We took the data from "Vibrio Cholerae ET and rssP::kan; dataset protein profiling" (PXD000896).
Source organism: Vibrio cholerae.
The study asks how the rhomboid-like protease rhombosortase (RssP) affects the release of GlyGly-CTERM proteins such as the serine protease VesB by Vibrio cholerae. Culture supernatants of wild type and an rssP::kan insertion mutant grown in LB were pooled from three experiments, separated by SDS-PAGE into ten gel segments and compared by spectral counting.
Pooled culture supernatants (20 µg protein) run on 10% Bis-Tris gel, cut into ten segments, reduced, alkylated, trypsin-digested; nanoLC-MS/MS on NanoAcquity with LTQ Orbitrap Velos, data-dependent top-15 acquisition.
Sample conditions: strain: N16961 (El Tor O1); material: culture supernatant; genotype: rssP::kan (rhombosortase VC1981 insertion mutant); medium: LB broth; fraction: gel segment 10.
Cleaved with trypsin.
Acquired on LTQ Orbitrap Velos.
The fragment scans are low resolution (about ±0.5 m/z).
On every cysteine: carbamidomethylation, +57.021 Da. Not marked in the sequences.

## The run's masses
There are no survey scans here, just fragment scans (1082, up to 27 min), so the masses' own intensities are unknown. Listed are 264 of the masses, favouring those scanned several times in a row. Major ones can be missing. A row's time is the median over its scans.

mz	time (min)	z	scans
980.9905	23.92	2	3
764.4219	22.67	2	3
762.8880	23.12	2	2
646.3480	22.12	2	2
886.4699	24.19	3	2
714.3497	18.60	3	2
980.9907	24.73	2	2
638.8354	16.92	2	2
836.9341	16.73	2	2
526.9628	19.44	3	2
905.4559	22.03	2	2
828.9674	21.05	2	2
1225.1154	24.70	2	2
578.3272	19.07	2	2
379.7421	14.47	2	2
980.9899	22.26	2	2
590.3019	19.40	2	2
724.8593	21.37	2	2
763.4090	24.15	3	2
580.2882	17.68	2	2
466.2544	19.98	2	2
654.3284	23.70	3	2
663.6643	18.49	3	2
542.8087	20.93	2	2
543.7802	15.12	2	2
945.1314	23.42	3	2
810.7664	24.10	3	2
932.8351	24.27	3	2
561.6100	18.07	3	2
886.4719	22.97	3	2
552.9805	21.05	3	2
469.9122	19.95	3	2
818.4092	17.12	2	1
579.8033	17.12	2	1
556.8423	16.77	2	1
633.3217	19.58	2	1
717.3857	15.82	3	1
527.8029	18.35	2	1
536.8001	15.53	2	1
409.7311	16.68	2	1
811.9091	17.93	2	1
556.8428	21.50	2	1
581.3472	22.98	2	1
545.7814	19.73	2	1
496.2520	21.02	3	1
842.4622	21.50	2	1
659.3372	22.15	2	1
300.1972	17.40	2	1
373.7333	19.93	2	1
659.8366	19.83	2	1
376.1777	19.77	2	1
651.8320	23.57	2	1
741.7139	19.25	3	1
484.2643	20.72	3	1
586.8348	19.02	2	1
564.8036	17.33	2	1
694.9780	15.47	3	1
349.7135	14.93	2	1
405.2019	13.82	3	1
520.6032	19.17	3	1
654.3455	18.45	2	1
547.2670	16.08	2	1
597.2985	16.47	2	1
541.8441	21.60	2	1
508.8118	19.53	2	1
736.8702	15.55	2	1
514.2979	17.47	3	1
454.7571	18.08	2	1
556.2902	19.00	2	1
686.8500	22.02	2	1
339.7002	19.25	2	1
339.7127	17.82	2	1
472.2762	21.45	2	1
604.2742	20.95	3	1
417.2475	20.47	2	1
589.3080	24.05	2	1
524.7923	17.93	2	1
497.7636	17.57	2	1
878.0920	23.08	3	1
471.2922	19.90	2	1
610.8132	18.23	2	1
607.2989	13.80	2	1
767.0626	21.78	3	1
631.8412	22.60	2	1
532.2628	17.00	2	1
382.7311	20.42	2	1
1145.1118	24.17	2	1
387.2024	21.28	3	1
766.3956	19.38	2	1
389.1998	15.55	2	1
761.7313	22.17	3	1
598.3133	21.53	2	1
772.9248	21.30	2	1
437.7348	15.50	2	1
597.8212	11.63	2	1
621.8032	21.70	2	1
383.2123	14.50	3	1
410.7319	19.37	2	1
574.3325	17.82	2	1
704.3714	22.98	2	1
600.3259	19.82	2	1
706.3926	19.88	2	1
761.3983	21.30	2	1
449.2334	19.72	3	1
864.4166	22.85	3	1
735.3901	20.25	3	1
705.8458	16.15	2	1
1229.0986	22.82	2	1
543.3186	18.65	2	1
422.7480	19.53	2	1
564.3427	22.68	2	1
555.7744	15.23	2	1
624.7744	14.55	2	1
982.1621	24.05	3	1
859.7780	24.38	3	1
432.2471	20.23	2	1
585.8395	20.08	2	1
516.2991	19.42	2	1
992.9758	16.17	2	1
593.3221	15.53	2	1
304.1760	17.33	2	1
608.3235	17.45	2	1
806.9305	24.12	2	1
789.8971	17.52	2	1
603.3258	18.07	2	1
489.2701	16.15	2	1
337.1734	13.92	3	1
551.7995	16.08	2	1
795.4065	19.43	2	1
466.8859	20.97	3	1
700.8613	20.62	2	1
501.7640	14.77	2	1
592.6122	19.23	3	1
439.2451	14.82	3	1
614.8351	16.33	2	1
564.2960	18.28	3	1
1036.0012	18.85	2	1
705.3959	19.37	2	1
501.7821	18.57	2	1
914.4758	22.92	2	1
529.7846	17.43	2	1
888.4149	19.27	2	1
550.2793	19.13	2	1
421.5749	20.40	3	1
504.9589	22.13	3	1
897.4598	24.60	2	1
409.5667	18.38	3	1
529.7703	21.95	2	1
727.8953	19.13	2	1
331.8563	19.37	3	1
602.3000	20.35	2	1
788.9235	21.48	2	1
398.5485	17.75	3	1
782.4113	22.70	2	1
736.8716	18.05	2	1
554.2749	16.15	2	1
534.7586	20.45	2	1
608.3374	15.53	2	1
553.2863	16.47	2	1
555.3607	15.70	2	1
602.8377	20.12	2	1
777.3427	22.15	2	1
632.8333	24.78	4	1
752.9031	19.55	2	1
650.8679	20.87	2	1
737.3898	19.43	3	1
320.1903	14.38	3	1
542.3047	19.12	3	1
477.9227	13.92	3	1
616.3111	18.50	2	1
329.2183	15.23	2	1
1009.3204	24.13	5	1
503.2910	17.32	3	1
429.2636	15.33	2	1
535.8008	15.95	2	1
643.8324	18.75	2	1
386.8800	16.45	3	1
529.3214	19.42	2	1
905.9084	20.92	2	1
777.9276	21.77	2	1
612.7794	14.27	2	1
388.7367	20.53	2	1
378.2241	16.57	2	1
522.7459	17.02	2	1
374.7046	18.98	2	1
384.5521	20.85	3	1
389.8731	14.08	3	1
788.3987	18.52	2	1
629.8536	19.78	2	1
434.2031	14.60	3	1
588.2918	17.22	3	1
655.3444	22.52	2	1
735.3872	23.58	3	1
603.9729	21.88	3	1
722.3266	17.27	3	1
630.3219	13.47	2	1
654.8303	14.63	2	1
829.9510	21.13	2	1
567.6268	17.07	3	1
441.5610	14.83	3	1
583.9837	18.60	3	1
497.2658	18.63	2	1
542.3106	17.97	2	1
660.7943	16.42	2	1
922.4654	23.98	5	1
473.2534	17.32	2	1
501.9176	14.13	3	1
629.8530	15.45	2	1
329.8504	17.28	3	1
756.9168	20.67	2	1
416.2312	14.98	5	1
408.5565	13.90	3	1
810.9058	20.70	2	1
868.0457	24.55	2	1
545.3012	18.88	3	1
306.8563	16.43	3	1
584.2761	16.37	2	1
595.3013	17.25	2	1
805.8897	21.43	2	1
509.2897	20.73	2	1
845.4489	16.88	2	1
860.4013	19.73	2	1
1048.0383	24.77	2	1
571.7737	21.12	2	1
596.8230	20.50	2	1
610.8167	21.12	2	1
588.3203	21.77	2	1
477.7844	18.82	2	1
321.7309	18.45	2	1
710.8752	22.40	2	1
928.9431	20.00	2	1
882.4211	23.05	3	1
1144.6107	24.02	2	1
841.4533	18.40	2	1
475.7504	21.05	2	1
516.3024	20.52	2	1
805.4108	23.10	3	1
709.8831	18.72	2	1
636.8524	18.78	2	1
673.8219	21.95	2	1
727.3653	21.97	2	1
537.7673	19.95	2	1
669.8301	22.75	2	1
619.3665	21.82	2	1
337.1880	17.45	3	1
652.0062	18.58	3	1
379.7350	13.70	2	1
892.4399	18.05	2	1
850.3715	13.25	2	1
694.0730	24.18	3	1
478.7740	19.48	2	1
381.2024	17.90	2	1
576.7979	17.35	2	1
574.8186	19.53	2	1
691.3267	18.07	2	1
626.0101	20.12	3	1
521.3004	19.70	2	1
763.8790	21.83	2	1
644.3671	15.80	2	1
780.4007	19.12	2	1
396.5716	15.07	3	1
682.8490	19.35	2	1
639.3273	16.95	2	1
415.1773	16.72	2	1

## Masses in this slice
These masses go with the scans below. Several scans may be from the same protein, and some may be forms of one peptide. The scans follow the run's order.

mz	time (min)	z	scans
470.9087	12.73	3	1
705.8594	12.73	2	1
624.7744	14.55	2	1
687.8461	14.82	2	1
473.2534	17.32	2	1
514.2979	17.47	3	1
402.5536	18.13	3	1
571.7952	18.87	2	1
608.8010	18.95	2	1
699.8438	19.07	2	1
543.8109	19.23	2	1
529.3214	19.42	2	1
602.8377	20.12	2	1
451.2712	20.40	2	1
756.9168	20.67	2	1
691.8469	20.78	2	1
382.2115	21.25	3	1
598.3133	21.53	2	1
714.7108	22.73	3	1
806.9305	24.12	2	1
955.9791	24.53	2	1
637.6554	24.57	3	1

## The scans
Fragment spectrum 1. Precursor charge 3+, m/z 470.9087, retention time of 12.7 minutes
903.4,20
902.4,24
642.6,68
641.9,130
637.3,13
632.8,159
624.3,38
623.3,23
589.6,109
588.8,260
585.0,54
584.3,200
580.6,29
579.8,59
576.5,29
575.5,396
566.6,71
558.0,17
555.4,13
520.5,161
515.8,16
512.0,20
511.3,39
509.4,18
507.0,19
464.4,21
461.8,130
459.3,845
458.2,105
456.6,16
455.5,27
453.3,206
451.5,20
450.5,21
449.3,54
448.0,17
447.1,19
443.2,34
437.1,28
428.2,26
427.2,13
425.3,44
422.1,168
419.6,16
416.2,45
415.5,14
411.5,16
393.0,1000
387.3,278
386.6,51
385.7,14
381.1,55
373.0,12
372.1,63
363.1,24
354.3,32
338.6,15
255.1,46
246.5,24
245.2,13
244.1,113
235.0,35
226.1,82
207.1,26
Leading candidate: FSHVTNTDKHPK - confident, 99%
From: C4-dicarboxylate-binding periplasmic protein DctP (dctP, Q9KQR9)
Ions assigned:
244.1 y(2) +PK
381.1 y(3) +H
255.1 y(4) 2+ +K
624.3 y(5) +D
520.5 y(9) 2+
588.8 y(10) 2+ +H
393.0 y(10) 3+
422.1 y(11) 3+ +S
235.0 b(2) +FS
372.1 b(3) +H
902.4 b(8)
584.3 b(10) 2+ +KH
226.1 y(2)-H2O
461.8 y(8)-H2O 2+
453.3 b(4)-H2O
575.5 b(10)-H2O 2+
207.1 a(2)
632.8 b(11) 2+ or y(11) 2+
373.0 b(3) 13C

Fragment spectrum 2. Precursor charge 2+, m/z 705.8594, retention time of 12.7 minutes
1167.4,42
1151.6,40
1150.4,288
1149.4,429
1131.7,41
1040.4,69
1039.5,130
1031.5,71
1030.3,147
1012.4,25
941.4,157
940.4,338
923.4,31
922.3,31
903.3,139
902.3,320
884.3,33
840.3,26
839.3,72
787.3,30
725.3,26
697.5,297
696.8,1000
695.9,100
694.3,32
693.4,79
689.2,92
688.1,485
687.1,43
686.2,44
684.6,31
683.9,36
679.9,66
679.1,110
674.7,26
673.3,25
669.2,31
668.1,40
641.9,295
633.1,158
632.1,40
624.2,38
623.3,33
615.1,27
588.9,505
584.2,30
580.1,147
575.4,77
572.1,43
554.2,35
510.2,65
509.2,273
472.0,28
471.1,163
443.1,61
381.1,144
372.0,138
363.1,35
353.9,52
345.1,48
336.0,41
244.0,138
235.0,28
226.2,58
Same neutral mass as scan 1, at another charge and at about the same time. Recurring here: scan 1's b(2), b(3), b(8), y(2), y(3), y(5) and y(10) 2+.
Leading candidate: FSHVTNTDKHPK - confident, 99%
From: C4-dicarboxylate-binding periplasmic protein DctP (dctP, Q9KQR9)
Ions assigned:
244.0 y(2) +PK
381.1 y(3) +H
509.2 y(4) +K
624.2 y(5) +D
725.3 y(6) +T
839.3 y(7) +N
940.4 y(8) +T
1039.5 y(9) +V
588.9 y(10) 2+ +H
235.0 b(2) +FS
372.0 b(3) +H
471.1 b(4) +V
572.1 b(5) +T
686.2 b(6) +N
787.3 b(7) +T
902.3 b(8) +D
1030.3 b(9) +K
1167.4 b(10) +H
922.3 y(8)-H2O
554.2 b(5)-H2O
668.1 b(6)-H2O
884.3 b(8)-H2O
1012.4 b(9)-H2O
1149.4 b(10)-H2O
443.1 a(4)
696.8 precursor-H2O 2+
697.5 precursor-NH3 2+
472.0 b(4) 13C
510.2 y(4) 13C
840.3 y(7) 13C
903.3 b(8) 13C
941.4 y(8) 13C
1040.4 y(9) 13C

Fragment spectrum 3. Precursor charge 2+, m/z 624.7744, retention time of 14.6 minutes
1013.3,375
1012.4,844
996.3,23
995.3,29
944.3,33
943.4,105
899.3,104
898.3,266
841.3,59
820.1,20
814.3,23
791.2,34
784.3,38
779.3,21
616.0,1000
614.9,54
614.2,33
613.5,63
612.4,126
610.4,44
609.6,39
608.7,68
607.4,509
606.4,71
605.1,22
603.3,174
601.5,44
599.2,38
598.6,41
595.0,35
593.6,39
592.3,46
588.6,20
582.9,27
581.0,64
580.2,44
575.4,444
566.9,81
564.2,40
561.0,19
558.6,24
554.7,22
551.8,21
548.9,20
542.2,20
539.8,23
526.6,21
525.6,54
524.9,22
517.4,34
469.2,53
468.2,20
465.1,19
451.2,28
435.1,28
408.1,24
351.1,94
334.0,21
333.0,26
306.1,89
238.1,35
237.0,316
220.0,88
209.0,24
Leading candidate: VHNGGGYEEMR - confident, 99%
From: Rhodanese-like domain-containing protein (D6U24_11800, A0A2V4NXU0)
Ions assigned:
306.1 y(2) +MR
435.1 y(3) +E
564.2 y(4) +E
784.3 y(6) +GY
841.3 y(7) +G
898.3 y(8) +G
1012.4 y(9) +N
575.4 y(10) 2+ +H
237.0 b(2) +VH
351.1 b(3) +N
408.1 b(4) +G
465.1 b(5) +G
814.3 b(8) +GYE
943.4 b(9) +E
995.3 y(9)-NH3
220.0 b(2)-NH3
333.0 b(3)-H2O
209.0 a(2)
616.0 precursor-H2O 2+
899.3 y(8) 13C
944.3 b(9) 13C
996.3 y(9)-NH3 13C
1013.3 y(9) 13C

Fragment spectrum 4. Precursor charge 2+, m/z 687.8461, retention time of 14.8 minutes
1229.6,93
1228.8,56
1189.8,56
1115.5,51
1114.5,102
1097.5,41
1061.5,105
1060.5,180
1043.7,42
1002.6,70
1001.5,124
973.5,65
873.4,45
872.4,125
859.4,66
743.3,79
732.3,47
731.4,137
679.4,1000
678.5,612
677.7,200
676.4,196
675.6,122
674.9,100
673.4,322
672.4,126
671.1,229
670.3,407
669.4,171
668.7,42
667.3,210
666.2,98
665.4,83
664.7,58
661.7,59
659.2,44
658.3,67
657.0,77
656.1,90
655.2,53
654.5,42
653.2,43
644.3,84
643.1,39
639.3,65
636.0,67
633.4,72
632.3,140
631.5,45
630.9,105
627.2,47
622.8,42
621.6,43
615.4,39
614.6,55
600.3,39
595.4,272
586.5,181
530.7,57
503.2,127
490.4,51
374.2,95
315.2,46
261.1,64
Leading candidate: NAESNKVEELNK - confident, 99%
From: C4-dicarboxylate-binding periplasmic protein DctP (dctP, Q9KQR9)
Ions assigned:
261.1 y(2) +NK
503.2 y(4) +EL
632.3 y(5) +E
731.4 y(6) +V
859.4 y(7) +K
973.5 y(8) +N
1060.5 y(9) +S
530.7 y(9) 2+
595.4 y(10) 2+ +E
630.9 y(11) 2+ +A
315.2 b(3) +NAE
644.3 b(6) +SNK
743.3 b(7) +V
872.4 b(8) +E
1001.5 b(9) +E
1114.5 b(10) +L
586.5 y(10)-H2O 2+
627.2 b(6)-NH3
1097.5 b(10)-NH3
374.2 y(3) or a(4)
678.5 precursor-H2O 2+
633.4 y(5) 13C
732.3 y(6) 13C
873.4 b(8) 13C
1002.6 b(9) 13C
1061.5 y(9) 13C
1115.5 b(10) 13C

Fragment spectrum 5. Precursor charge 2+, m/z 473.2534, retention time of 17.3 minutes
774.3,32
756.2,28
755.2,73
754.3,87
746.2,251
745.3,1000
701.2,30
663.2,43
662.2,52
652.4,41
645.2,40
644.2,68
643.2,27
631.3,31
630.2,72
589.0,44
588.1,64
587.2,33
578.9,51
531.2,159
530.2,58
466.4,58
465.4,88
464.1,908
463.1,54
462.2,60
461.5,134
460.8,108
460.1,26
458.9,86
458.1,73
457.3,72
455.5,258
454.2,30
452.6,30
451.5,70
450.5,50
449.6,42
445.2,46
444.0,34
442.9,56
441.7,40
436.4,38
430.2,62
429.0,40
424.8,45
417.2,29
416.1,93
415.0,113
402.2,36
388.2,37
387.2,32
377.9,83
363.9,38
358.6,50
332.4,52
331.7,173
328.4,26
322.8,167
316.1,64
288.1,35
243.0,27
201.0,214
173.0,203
Leading candidate: TVDVDGAIR - confident, 99%
From: Metal-dependent carboxypeptidase (FXF03_00730, A0ABD7SU15)
Ions assigned:
416.1 y(4)
531.2 y(5) +D
745.3 y(7) +DV
201.0 b(2) +TV
316.1 b(3) +D
415.0 b(4) +V
530.2 b(5) +D
587.2 b(6) +G
173.0 a(2)
387.2 a(4)
464.1 precursor-H2O 2+
417.2 y(4) 13C
746.2 y(7) 13C

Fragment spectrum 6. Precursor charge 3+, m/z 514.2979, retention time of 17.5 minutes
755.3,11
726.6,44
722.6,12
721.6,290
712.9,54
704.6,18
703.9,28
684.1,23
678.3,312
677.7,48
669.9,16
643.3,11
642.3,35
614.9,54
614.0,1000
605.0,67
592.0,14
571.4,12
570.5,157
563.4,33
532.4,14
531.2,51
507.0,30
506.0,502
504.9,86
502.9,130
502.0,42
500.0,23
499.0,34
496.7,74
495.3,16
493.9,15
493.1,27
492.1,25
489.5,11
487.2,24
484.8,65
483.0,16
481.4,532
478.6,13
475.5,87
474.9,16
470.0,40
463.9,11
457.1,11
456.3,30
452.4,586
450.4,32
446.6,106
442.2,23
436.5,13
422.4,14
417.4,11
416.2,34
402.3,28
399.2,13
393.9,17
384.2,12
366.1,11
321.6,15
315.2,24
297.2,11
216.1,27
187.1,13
Leading candidate: VSKSEVRLPEGALR - confident, 99%
From: Large ribosomal subunit protein bL9 (rplI, Q9KUY9)
Ions assigned:
416.2 y(4)
642.3 y(6) +PE
506.0 y(9) 2+ +VRL
570.5 y(10) 2+ +E
614.0 y(11) 2+ +S
678.3 y(12) 2+ +K
452.4 y(12) 3+
721.6 y(13) 2+ +S
481.4 y(13) 3+
315.2 b(3) +VSK
402.3 b(4) +S
531.2 b(5) +E
563.4 b(10) 2+
417.4 y(4) 13C
532.4 b(5) 13C
643.3 y(6) 13C

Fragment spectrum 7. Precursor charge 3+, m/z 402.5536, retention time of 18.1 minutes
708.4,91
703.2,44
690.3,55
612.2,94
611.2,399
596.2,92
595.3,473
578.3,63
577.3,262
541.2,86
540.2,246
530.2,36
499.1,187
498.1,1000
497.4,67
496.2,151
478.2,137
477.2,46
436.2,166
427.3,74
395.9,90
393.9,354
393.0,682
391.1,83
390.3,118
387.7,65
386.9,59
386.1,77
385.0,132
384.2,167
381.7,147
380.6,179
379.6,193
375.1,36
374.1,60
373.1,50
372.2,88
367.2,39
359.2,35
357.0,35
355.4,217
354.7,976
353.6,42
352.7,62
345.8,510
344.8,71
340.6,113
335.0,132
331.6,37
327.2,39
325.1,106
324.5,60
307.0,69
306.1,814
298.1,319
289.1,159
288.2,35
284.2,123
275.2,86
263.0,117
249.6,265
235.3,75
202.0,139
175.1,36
Leading candidate: ERPIVLYCR - confident, 99%
From: Rhodanese-like domain-containing protein (D6U24_11800, A0A2V4NXU0)
Ions assigned:
175.1 y(1) +R
335.0 y(2) +C
498.1 y(3) +Y
249.6 y(3) 2+
611.2 y(4) +L
306.1 y(4) 2+
496.2 b(4)
595.3 b(5) +V
298.1 b(5) 2+
708.4 b(6) +L
354.7 b(6) 2+
436.2 b(7) 2+ +Y
478.2 b(4)-H2O
577.3 b(5)-H2O
289.1 b(5)-H2O 2+
690.3 b(6)-H2O
345.8 b(6)-H2O 2+
497.4 b(4) 13C
499.1 y(3) 13C
596.2 b(5) 13C
612.2 y(4) 13C

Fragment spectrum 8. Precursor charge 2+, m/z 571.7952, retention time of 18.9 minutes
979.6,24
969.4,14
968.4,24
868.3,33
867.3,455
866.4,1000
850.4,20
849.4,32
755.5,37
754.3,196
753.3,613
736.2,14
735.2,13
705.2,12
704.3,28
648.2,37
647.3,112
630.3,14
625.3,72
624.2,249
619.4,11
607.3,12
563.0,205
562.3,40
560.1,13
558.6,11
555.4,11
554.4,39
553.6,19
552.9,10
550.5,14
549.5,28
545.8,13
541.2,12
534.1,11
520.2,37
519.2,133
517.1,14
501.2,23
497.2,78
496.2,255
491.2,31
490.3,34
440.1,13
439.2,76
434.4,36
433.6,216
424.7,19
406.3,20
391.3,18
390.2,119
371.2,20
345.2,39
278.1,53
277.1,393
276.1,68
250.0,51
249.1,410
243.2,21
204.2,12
Leading candidate: YLIEQGYTR - tentative, 50%; YLLEQGYTR - tentative, 50%
From: Rhodanese-like domain-containing protein (D6U24_11800, A0A2V4NXU0)
Ions assigned for the first candidate:
276.1 y(2) +TR
439.2 y(3) +Y
496.2 y(4) +G
624.2 y(5) +Q
753.3 y(6) +E
866.4 y(7) +I
433.6 y(7) 2+
979.6 y(8) +L
490.3 y(8) 2+
277.1 b(2) +YL
390.2 b(3) +I
519.2 b(4) +E
647.3 b(5) +Q
704.3 b(6) +G
968.4 b(8) +YT
501.2 b(4)-H2O
249.1 a(2)
563.0 precursor-H2O 2+
391.3 b(3) 13C
440.1 y(3) 13C
497.2 y(4) 13C
520.2 b(4) 13C
625.3 y(5) 13C
648.2 b(5) 13C
705.2 b(6) 13C
754.3 y(6) 13C
969.4 b(8) 13C

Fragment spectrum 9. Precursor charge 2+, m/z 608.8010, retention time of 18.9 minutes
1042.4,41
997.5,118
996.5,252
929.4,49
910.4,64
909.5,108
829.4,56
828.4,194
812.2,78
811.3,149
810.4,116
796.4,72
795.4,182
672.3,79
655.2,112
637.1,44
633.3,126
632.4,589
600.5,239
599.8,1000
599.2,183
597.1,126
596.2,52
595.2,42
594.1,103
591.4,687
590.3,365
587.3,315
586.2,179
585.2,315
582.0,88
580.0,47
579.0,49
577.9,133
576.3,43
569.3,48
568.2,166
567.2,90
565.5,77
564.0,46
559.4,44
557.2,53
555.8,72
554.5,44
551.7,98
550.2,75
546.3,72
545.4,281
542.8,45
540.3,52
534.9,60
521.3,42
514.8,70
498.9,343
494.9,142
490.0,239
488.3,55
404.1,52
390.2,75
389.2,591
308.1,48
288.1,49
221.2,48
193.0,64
Leading candidate: GYSNYSGVTLR - confident, 99%
From: Hemagglutinin/proteinase (hap, P24153)
Ions assigned:
288.1 y(2) +LR
389.2 y(3) +T
488.3 y(4) +V
545.4 y(5) +G
632.4 y(6) +S
795.4 y(7) +Y
909.5 y(8) +N
996.5 y(9) +S
498.9 y(9) 2+
221.2 b(2) +GY
308.1 b(3) +S
585.2 b(5) +NY
672.3 b(6) +S
828.4 b(8) +GV
929.4 b(9) +T
1042.4 b(10) +L
490.0 y(9)-H2O 2+
404.1 b(4)-H2O
567.2 b(5)-H2O
568.2 b(5)-NH3
655.2 b(6)-NH3
810.4 b(8)-H2O
811.3 b(8)-NH3
193.0 a(2)
557.2 a(5)
599.8 precursor-H2O 2+
390.2 y(3) 13C
546.3 y(5) 13C
569.3 b(5)-NH3 13C
633.3 y(6) 13C
796.4 y(7) 13C
812.2 b(8)-NH3 13C
829.4 b(8) 13C
910.4 y(8) 13C
997.5 y(9) 13C

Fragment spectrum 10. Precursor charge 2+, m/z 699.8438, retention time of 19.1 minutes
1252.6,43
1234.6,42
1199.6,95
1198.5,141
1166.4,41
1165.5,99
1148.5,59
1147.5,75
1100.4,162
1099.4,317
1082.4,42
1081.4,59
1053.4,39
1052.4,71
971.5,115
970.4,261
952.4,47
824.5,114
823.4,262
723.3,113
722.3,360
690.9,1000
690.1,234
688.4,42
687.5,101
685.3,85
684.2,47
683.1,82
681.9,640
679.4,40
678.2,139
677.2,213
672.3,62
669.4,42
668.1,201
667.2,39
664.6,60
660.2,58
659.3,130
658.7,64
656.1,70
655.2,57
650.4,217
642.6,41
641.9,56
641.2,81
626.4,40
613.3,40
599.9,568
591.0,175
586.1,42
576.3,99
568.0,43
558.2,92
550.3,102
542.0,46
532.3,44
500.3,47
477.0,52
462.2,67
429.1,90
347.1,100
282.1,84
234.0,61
Leading candidate: VTVEM(ox)TPYDLSK - confident, 99%
From: Translation initiation factor IF-1 (infA, P65128)
Ions assigned:
234.0 y(2) +SK
347.1 y(3) +L
462.2 y(4) +D
722.3 y(6) +PY
823.4 y(7) +T
970.4 y(8) +M(ox)
1099.4 y(9) +E
550.3 y(9) 2+
1198.5 y(10) +V
599.9 y(10) 2+
650.4 y(11) 2+ +T
429.1 b(4)
576.3 b(5) +M(ox)
677.2 b(6) +T
1052.4 b(9) +PYD
1165.5 b(10) +L
1252.6 b(11) +S
952.4 y(8)-H2O
1081.4 y(9)-H2O
282.1 b(3)-H2O
558.2 b(5)-H2O
659.3 b(6)-H2O
1147.5 b(10)-H2O
1234.6 b(11)-H2O
690.9 precursor-H2O 2+
660.2 b(6)-H2O 13C
723.3 y(6) 13C
824.5 y(7) 13C
971.5 y(8) 13C
1053.4 b(9) 13C
1100.4 y(9) 13C
1148.5 b(10)-H2O 13C
1166.4 b(10) 13C
1199.6 y(10) 13C

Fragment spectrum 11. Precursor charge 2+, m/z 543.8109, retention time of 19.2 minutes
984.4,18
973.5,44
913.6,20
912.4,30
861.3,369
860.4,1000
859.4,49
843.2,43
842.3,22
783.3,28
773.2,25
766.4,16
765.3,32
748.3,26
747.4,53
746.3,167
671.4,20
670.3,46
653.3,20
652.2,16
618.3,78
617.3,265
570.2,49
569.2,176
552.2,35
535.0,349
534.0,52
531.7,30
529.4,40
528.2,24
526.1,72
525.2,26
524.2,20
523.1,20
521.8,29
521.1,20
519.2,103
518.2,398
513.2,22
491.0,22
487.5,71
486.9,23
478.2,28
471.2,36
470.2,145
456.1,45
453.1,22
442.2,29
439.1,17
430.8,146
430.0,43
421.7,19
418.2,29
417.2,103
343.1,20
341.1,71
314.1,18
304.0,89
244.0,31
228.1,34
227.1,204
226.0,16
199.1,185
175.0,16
Leading candidate: ILNEVTIER - confident, 99%
From: C4-dicarboxylate-binding periplasmic protein DctP (dctP, Q9KQR9)
Ions assigned:
304.0 y(2) +ER
417.2 y(3) +I
518.2 y(4) +T
617.3 y(5) +V
746.3 y(6) +E
860.4 y(7) +N
430.8 y(7) 2+
973.5 y(8) +L
227.1 b(2) +IL
341.1 b(3) +N
470.2 b(4) +E
569.2 b(5) +V
670.3 b(6) +T
783.3 b(7) +I
912.4 b(8) +E
842.3 y(7)-H2O
843.2 y(7)-NH3
453.1 b(4)-NH3
552.2 b(5)-NH3
653.3 b(6)-NH3
765.3 b(7)-H2O
199.1 a(2)
442.2 a(4)
535.0 precursor-H2O 2+
418.2 y(3) 13C
471.2 b(4) 13C
519.2 y(4) 13C
570.2 b(5) 13C
618.3 y(5) 13C
671.4 b(6) 13C
747.4 y(6) 13C
861.3 y(7) 13C
913.6 b(8) 13C

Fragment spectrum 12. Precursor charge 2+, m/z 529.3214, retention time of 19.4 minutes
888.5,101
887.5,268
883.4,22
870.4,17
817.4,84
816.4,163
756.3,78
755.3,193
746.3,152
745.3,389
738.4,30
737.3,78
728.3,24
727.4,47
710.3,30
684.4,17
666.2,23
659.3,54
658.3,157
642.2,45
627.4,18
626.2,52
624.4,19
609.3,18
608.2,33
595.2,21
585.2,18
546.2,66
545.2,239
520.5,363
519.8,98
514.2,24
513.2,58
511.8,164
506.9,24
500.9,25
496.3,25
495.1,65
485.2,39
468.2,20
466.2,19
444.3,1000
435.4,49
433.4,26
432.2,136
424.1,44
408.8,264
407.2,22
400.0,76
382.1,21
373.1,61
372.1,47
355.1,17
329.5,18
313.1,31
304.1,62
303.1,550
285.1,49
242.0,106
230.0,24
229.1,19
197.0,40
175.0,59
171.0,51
Leading candidate: GIAASLLEKR - confident, 99%
From: C4-dicarboxylate-binding periplasmic protein DctP (dctP, Q9KQR9)
Ions assigned:
175.0 y(1) +R
303.1 y(2) +K
432.2 y(3) +E
545.2 y(4) +L
658.3 y(5) +L
745.3 y(6) +S
373.1 y(6) 2+
816.4 y(7) +A
408.8 y(7) 2+
887.5 y(8) +A
444.3 y(8) 2+
171.0 b(2) +GI
242.0 b(3) +A
313.1 b(4) +A
513.2 b(6) +SL
626.2 b(7) +L
755.3 b(8) +E
883.4 b(9) +K
382.1 b(5)-H2O
495.1 b(6)-H2O
608.2 b(7)-H2O
737.3 b(8)-H2O
485.2 a(6)
520.5 precursor-H2O 2+
433.4 y(3) 13C
496.3 b(6)-H2O 13C
514.2 b(6) 13C
546.2 y(4) 13C
627.4 b(7) 13C
659.3 y(5) 13C
738.4 b(8)-H2O 13C
746.3 y(6) 13C
756.3 b(8) 13C
817.4 y(7) 13C
888.5 y(8) 13C

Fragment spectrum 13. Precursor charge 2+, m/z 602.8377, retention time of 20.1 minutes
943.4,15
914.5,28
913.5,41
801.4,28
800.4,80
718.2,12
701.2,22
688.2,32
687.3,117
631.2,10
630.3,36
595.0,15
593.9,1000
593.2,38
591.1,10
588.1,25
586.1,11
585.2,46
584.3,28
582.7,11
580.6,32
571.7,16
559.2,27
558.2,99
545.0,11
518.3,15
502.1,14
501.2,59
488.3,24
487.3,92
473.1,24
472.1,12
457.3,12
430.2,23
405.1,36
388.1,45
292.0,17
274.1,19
Leading candidate: QYIIEAGGVVR - confident, 99%
From: C4-dicarboxylate-binding periplasmic protein DctP (dctP, Q9KQR9)
Ions assigned:
430.2 y(4)
487.3 y(5) +G
558.2 y(6) +A
687.3 y(7) +E
800.4 y(8) +I
405.1 b(3) +QYI
388.1 b(3)-NH3
501.2 b(4)-NH3
630.3 b(5)-NH3
701.2 b(6)-NH3
593.9 precursor-H2O 2+
488.3 y(5) 13C
502.1 b(4)-NH3 13C
559.2 y(6) 13C
631.2 b(5)-NH3 13C
688.2 y(7) 13C
801.4 y(8) 13C

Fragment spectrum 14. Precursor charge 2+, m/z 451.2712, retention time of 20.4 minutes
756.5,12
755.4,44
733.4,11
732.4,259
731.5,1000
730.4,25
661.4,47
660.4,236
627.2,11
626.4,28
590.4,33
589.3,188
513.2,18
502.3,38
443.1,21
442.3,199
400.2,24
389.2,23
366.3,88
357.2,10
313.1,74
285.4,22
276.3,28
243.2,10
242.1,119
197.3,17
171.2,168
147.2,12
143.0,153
Against scan 12, the neutral mass is about 156.10 Da lighter. Shared peaks include scan 12's b(2), b(3), b(4), b(6), b(7) and b(8). Moved by the same mass: scan 12's y(3) to 276.3 (y(2) here), y(4) to 389.2 (y(3) here), y(5) to 502.3 (y(4) here), y(6) to 589.3 (y(5) here), y(7) to 660.4 (y(6) here).
Leading candidate: GIAASLLEK - confident, 99%
From: C4-dicarboxylate-binding periplasmic protein DctP (dctP, Q9KQR9)
Ions assigned:
276.3 y(2) +EK
389.2 y(3) +L
502.3 y(4) +L
589.3 y(5) +S
660.4 y(6) +A
731.5 y(7) +A
366.3 y(7) 2+
171.2 b(2) +GI
242.1 b(3) +A
313.1 b(4) +A
400.2 b(5) +S
513.2 b(6) +L
626.4 b(7) +L
755.4 b(8) +E
143.0 a(2)
442.3 precursor-H2O 2+
590.4 y(5) 13C
627.2 b(7) 13C
661.4 y(6) 13C
732.4 y(7) 13C
756.5 b(8) 13C

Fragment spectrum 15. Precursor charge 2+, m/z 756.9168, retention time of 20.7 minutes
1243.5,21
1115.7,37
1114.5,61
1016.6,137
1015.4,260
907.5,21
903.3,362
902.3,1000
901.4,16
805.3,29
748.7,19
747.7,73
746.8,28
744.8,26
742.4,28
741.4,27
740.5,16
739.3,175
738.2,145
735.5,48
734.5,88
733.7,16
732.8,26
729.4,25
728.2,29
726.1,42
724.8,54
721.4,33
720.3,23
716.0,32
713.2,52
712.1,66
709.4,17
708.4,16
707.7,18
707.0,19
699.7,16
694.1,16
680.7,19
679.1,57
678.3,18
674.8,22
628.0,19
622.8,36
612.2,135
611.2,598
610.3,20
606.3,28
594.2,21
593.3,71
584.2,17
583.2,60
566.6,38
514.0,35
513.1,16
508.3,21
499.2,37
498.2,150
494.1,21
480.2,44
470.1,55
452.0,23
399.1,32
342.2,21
Leading candidate: GVLEVIPAQTDAATK - confident, 99%
From: Succinylglutamate desuccinylase (astE, Q9KSL4)
Ions assigned:
606.3 y(6)
805.3 y(8) +AQ
902.3 y(9) +P
1015.4 y(10) +I
508.3 y(10) 2+
1114.5 y(11) +V
1243.5 y(12) +E
399.1 b(4)
498.2 b(5) +V
611.2 b(6) +I
907.5 b(9) +PAQ
480.2 b(5)-H2O
593.3 b(6)-H2O
470.1 a(5)
583.2 a(6)
499.2 b(5) 13C
594.2 b(6)-H2O 13C
612.2 b(6) 13C
903.3 y(9) 13C
1016.6 y(10) 13C
1115.7 y(11) 13C

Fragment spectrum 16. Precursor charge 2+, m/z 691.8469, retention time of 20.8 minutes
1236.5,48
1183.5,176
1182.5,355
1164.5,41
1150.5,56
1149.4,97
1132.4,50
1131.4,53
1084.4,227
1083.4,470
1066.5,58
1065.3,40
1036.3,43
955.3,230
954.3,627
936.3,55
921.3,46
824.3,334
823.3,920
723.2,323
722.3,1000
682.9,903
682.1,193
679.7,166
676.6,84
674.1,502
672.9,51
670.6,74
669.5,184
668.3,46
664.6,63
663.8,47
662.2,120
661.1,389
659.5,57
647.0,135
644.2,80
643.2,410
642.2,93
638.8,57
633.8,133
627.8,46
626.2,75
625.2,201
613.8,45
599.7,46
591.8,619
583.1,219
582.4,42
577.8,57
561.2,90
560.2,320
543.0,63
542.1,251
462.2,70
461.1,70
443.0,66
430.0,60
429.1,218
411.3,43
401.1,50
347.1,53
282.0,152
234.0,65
Against scan 10, this peptide measures about 15.99 Da lighter. Shared peaks include scan 10's b(4), y(2), y(3), y(4), y(6) and y(7). Moved by the same mass: that scan's b(5) to 560.2, b(6) to 661.1, b(9) to 1036.3, b(10) to 1149.4, b(11) to 1236.5.
Leading candidate: VTVEMTPYDLSK - confident, 99%
From: Translation initiation factor IF-1 (infA, P65128)
Ions assigned:
234.0 y(2) +SK
347.1 y(3) +L
462.2 y(4) +D
625.2 y(5) +Y
722.3 y(6) +P
823.3 y(7) +T
954.3 y(8) +M
1083.4 y(9) +E
1182.5 y(10) +V
591.8 y(10) 2+
642.2 y(11) 2+ +T
429.1 b(4)
560.2 b(5) +M
661.1 b(6) +T
921.3 b(8) +PY
1036.3 b(9) +D
1149.4 b(10) +L
1236.5 b(11) +S
936.3 y(8)-H2O
1065.3 y(9)-H2O
1164.5 y(10)-H2O
282.0 b(3)-H2O
411.3 b(4)-H2O
542.1 b(5)-H2O
643.2 b(6)-H2O
1131.4 b(10)-H2O
401.1 a(4)
682.9 precursor-H2O 2+
430.0 b(4) 13C
543.0 b(5)-H2O 13C
561.2 b(5) 13C
626.2 y(5) 13C
644.2 b(6)-H2O 13C
662.2 b(6) 13C
723.2 y(6) 13C
824.3 y(7) 13C
955.3 y(8) 13C
1084.4 y(9) 13C
1150.5 b(10) 13C
1183.5 y(10) 13C

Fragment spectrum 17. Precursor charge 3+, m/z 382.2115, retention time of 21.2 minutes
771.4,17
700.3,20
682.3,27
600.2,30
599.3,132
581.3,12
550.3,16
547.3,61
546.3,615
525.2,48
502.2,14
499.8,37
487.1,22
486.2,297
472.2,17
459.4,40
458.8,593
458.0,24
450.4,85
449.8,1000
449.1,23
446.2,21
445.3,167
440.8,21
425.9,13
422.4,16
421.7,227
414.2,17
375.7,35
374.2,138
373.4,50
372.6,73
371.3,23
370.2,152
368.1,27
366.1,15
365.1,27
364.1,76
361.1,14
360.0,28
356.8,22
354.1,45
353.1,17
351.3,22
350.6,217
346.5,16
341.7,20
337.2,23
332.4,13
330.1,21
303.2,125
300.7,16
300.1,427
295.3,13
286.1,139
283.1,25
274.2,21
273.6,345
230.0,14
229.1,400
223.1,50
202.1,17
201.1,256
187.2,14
Leading candidate: DIADAITAAGVK - fairly confident, 95%
From: Large ribosomal subunit protein bL9 (rplI, Q9KUY9)
Ions assigned:
303.2 y(3) +GVK
374.2 y(4) +A
445.3 y(5) +A
223.1 y(5) 2+
546.3 y(6) +T
273.6 y(6) 2+
330.1 y(7) 2+ +I
458.8 y(10) 2+ +ADA
229.1 b(2) +DI
486.2 b(5) +ADA
599.3 b(6) +I
700.3 b(7) +T
350.6 b(7) 2+
771.4 b(8) +A
421.7 b(9) 2+ +A
499.8 b(11) 2+ +GV
286.1 y(3)-NH3
682.3 b(7)-H2O
201.1 a(2)
300.1 b(3) or b(6) 2+
449.8 y(10)-H2O 2+ or b(10) 2+
446.2 y(5) 13C
487.1 b(5) 13C
547.3 y(6) 13C
600.2 b(6) 13C

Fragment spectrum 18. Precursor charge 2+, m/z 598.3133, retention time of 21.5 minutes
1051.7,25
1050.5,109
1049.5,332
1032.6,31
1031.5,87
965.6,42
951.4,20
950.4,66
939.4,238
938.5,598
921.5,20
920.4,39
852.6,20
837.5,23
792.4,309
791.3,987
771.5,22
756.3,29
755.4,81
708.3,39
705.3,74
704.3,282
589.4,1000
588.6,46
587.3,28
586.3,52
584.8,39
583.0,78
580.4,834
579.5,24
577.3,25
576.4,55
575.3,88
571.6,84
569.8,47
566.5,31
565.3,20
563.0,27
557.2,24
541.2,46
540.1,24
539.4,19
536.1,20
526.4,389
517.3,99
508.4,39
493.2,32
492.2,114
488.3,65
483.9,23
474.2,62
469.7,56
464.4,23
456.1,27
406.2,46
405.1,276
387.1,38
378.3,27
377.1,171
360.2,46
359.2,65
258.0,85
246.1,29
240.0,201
Leading candidate: GSLFSTDELVK - confident, 99%
From: Metal-dependent carboxypeptidase (FXF03_00730, A0ABD7SU15)
Ions assigned:
246.1 y(2) +VK
359.2 y(3) +L
488.3 y(4) +E
704.3 y(6) +TD
791.3 y(7) +S
938.5 y(8) +F
469.7 y(8) 2+
526.4 y(9) 2+ +L
569.8 y(10) 2+ +S
258.0 b(3) +GSL
405.1 b(4) +F
492.2 b(5) +S
708.3 b(7) +TD
950.4 b(9) +EL
1049.5 b(10) +V
586.3 y(5)-NH3
920.4 y(8)-H2O
517.3 y(9)-H2O 2+
240.0 b(3)-H2O
387.1 b(4)-H2O
474.2 b(5)-H2O
575.3 b(6)-H2O
1031.5 b(10)-H2O
377.1 a(4)
589.4 precursor-H2O 2+
406.2 b(4) 13C
493.2 b(5) 13C
705.3 y(6) 13C
792.4 y(7) 13C
921.5 y(8)-H2O 13C
939.4 y(8) 13C
951.4 b(9) 13C
1032.6 b(10)-H2O 13C
1050.5 b(10) 13C

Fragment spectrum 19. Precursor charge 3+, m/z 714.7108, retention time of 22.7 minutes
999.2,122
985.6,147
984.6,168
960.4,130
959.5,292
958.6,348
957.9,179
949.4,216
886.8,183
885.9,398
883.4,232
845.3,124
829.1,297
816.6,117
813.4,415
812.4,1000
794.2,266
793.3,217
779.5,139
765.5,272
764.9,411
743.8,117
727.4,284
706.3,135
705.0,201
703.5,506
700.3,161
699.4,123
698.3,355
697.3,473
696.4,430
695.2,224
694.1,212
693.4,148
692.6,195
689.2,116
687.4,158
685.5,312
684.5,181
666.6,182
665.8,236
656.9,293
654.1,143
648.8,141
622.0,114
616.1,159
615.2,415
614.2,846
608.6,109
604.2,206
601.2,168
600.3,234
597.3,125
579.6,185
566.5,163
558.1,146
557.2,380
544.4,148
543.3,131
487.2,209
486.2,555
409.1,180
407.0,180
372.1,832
Leading candidate: VQASDVLVAQFEQIGANPQK - confident, 99%
From: C4-dicarboxylate-binding periplasmic protein DctP (dctP, Q9KQR9)
Ions assigned:
372.1 y(3) +PQK
486.2 y(4) +N
557.2 y(5) +A
614.2 y(6) +G
727.4 y(7) +I
566.5 y(10) 2+ +FEQ
665.8 y(12) 2+ +AQ
957.9 y(18) 2+
600.3 b(6)
812.4 b(8) +LV
883.4 b(9) +A
764.9 b(14) 2+
793.3 b(15) 2+ +G
829.1 b(16) 2+ +A
885.9 b(17) 2+ +N
597.3 y(6)-NH3
487.2 y(4) 13C
558.1 y(5) 13C
615.2 y(6) 13C
813.4 b(8) 13C

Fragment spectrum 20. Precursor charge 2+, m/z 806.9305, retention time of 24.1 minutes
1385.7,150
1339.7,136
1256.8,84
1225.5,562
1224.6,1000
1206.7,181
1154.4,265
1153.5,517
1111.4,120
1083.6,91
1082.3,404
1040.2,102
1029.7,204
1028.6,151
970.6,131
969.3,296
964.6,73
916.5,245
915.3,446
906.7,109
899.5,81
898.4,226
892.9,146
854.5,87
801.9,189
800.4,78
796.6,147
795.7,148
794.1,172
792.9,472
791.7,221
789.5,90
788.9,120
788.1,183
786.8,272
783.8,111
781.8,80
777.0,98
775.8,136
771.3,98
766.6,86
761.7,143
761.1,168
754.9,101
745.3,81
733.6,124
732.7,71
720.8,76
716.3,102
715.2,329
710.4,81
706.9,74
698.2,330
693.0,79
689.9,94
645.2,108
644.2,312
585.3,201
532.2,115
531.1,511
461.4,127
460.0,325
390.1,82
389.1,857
Leading candidate: DIGADLIEAALAANQK - confident, 99%
From: C4-dicarboxylate-binding periplasmic protein DctP (dctP, Q9KQR9)
Ions assigned:
389.1 y(3) +NQK
460.0 y(4) +A
531.1 y(5) +A
644.2 y(6) +L
715.2 y(7) +A
915.3 y(9) +EA
1028.6 y(10) +I
693.0 y(14) 2+
585.3 b(6)
698.2 b(7) +I
898.4 b(9) +EA
969.3 b(10) +A
1082.3 b(11) +L
1153.5 b(12) +A
1224.6 b(13) +A
390.1 y(3) 13C
532.2 y(5) 13C
645.2 y(6) 13C
716.3 y(7) 13C
899.5 b(9) 13C
916.5 y(9) 13C
1154.4 b(12) 13C
1225.5 b(13) 13C

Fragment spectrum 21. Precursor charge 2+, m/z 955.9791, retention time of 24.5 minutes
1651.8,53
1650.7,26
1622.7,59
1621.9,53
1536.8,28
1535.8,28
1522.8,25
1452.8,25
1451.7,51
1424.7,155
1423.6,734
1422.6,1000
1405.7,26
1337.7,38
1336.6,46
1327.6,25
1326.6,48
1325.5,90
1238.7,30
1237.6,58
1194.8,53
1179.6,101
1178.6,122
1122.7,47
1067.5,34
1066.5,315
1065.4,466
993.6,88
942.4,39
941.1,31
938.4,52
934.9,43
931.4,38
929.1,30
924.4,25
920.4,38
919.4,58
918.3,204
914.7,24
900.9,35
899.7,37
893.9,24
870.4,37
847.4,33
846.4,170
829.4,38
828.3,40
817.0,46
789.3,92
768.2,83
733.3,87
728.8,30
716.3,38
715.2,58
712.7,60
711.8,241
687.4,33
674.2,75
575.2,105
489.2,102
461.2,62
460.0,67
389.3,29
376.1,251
Leading candidate: IFDLPFLFEDVDAVDR - confident, 99%
From: C4-dicarboxylate-binding periplasmic protein DctP (dctP, Q9KQR9)
Ions assigned:
389.3 y(3) +VDR
575.2 y(5) +DA
674.2 y(6) +V
789.3 y(7) +D
918.3 y(8) +E
1065.4 y(9) +F
1178.6 y(10) +L
1325.5 y(11) +F
1422.6 y(12) +P
711.8 y(12) 2+
1535.8 y(13) +L
768.2 y(13) 2+
1650.7 y(14) +D
376.1 b(3) +IFD
489.2 b(4) +L
733.3 b(6) +PF
846.4 b(7) +L
993.6 b(8) +F
1237.6 b(10) +ED
1336.6 b(11) +V
1451.7 b(12) +D
1522.8 b(13) +A
715.2 b(6)-H2O
828.3 b(7)-H2O
461.2 a(4)
847.4 b(7) 13C
919.4 y(8) 13C
1066.5 y(9) 13C
1179.6 y(10) 13C
1238.7 b(10) 13C
1326.6 y(11) 13C
1337.7 b(11) 13C
1423.6 y(12) 13C
1452.8 b(12) 13C
1536.8 y(13) 13C

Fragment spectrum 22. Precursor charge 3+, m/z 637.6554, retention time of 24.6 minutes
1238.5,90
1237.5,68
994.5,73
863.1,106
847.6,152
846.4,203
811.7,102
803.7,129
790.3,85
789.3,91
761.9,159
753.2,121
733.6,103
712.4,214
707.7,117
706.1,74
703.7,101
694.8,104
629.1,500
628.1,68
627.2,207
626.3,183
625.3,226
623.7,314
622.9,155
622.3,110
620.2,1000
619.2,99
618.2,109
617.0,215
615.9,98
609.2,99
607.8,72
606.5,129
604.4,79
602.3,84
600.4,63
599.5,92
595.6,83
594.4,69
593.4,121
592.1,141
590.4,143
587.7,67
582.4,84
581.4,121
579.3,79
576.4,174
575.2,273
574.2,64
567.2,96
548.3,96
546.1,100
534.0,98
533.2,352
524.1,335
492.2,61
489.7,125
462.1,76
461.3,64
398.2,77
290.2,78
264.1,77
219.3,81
The same neutral mass as scan 21, at another charge and at about the same time. The peaks in common include scan 21's b(7), b(10), y(5) and y(7).
Leading candidate: IFDLPFLFEDVDAVDR - fairly confident, 90%
From: C4-dicarboxylate-binding periplasmic protein DctP (dctP, Q9KQR9)
Ions assigned:
290.2 y(2) +DR
575.2 y(5) +DAV
789.3 y(7) +DV
533.2 y(9) 2+ +FE
846.4 b(7)
1237.5 b(10) +FED
761.9 b(13) 2+ +VDA
811.7 b(14) 2+ +V
461.3 a(4)

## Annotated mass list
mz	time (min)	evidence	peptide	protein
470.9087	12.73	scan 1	FSHVTNTDKHPK	dctP
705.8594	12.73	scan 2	FSHVTNTDKHPK	dctP
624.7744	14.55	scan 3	VHNGGGYEEMR	Rhodanese-like domain-containing protein (A0A2V4NXU0)
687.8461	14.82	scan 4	NAESNKVEELNK	dctP
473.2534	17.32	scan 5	TVDVDGAIR	Metal-dependent carboxypeptidase (A0ABD7SU15)
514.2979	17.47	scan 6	VSKSEVRLPEGALR	rplI
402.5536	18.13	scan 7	ERPIVLYCR	Rhodanese-like domain-containing protein (A0A2V4NXU0)
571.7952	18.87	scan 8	YLIEQGYTR (I or L uncertain)	Rhodanese-like domain-containing protein (A0A2V4NXU0)
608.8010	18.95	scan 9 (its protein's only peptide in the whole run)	GYSNYSGVTLR	hap (rests on one peptide)
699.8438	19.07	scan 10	VTVEM(ox)TPYDLSK	infA
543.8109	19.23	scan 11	ILNEVTIER	dctP
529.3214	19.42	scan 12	GIAASLLEKR	dctP
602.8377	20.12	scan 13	QYIIEAGGVVR	dctP
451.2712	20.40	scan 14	GIAASLLEK	dctP
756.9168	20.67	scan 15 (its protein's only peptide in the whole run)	GVLEVIPAQTDAATK	astE (rests on one peptide)
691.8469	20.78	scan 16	VTVEMTPYDLSK	infA
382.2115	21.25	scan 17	DIADAITAAGVK	rplI
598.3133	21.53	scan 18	GSLFSTDELVK	Metal-dependent carboxypeptidase (A0ABD7SU15)
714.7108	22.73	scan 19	VQASDVLVAQFEQIGANPQK	dctP
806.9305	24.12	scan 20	DIGADLIEAALAANQK	dctP
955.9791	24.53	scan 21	IFDLPFLFEDVDAVDR	dctP
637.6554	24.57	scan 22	IFDLPFLFEDVDAVDR	dctP

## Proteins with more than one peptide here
- Scans 1, 2, 4, 11, 12, 13, 14, 19, 20, 21 and 22: 9 peptides of C4-dicarboxylate-binding periplasmic protein DctP (dctP, Q9KQR9). These scans cover residues 33-54, 107-122, 173-192, 262-293 and 317-332 of its 332 residues.
- Scans 3, 7 and 8: 3 peptides of Rhodanese-like domain-containing protein (D6U24_11800, A0A2V4NXU0). These scans cover residues 80-88 and 99-118 of its 123 residues.
- Scans 5 and 18: 2 peptides of Metal-dependent carboxypeptidase (FXF03_00730, A0ABD7SU15). These scans cover residues 465-473 and 492-502 of its 524 residues.
- Scans 6 and 17: 2 peptides of Large ribosomal subunit protein bL9 (rplI, Q9KUY9). These scans cover residues 98-123 of its 149 residues.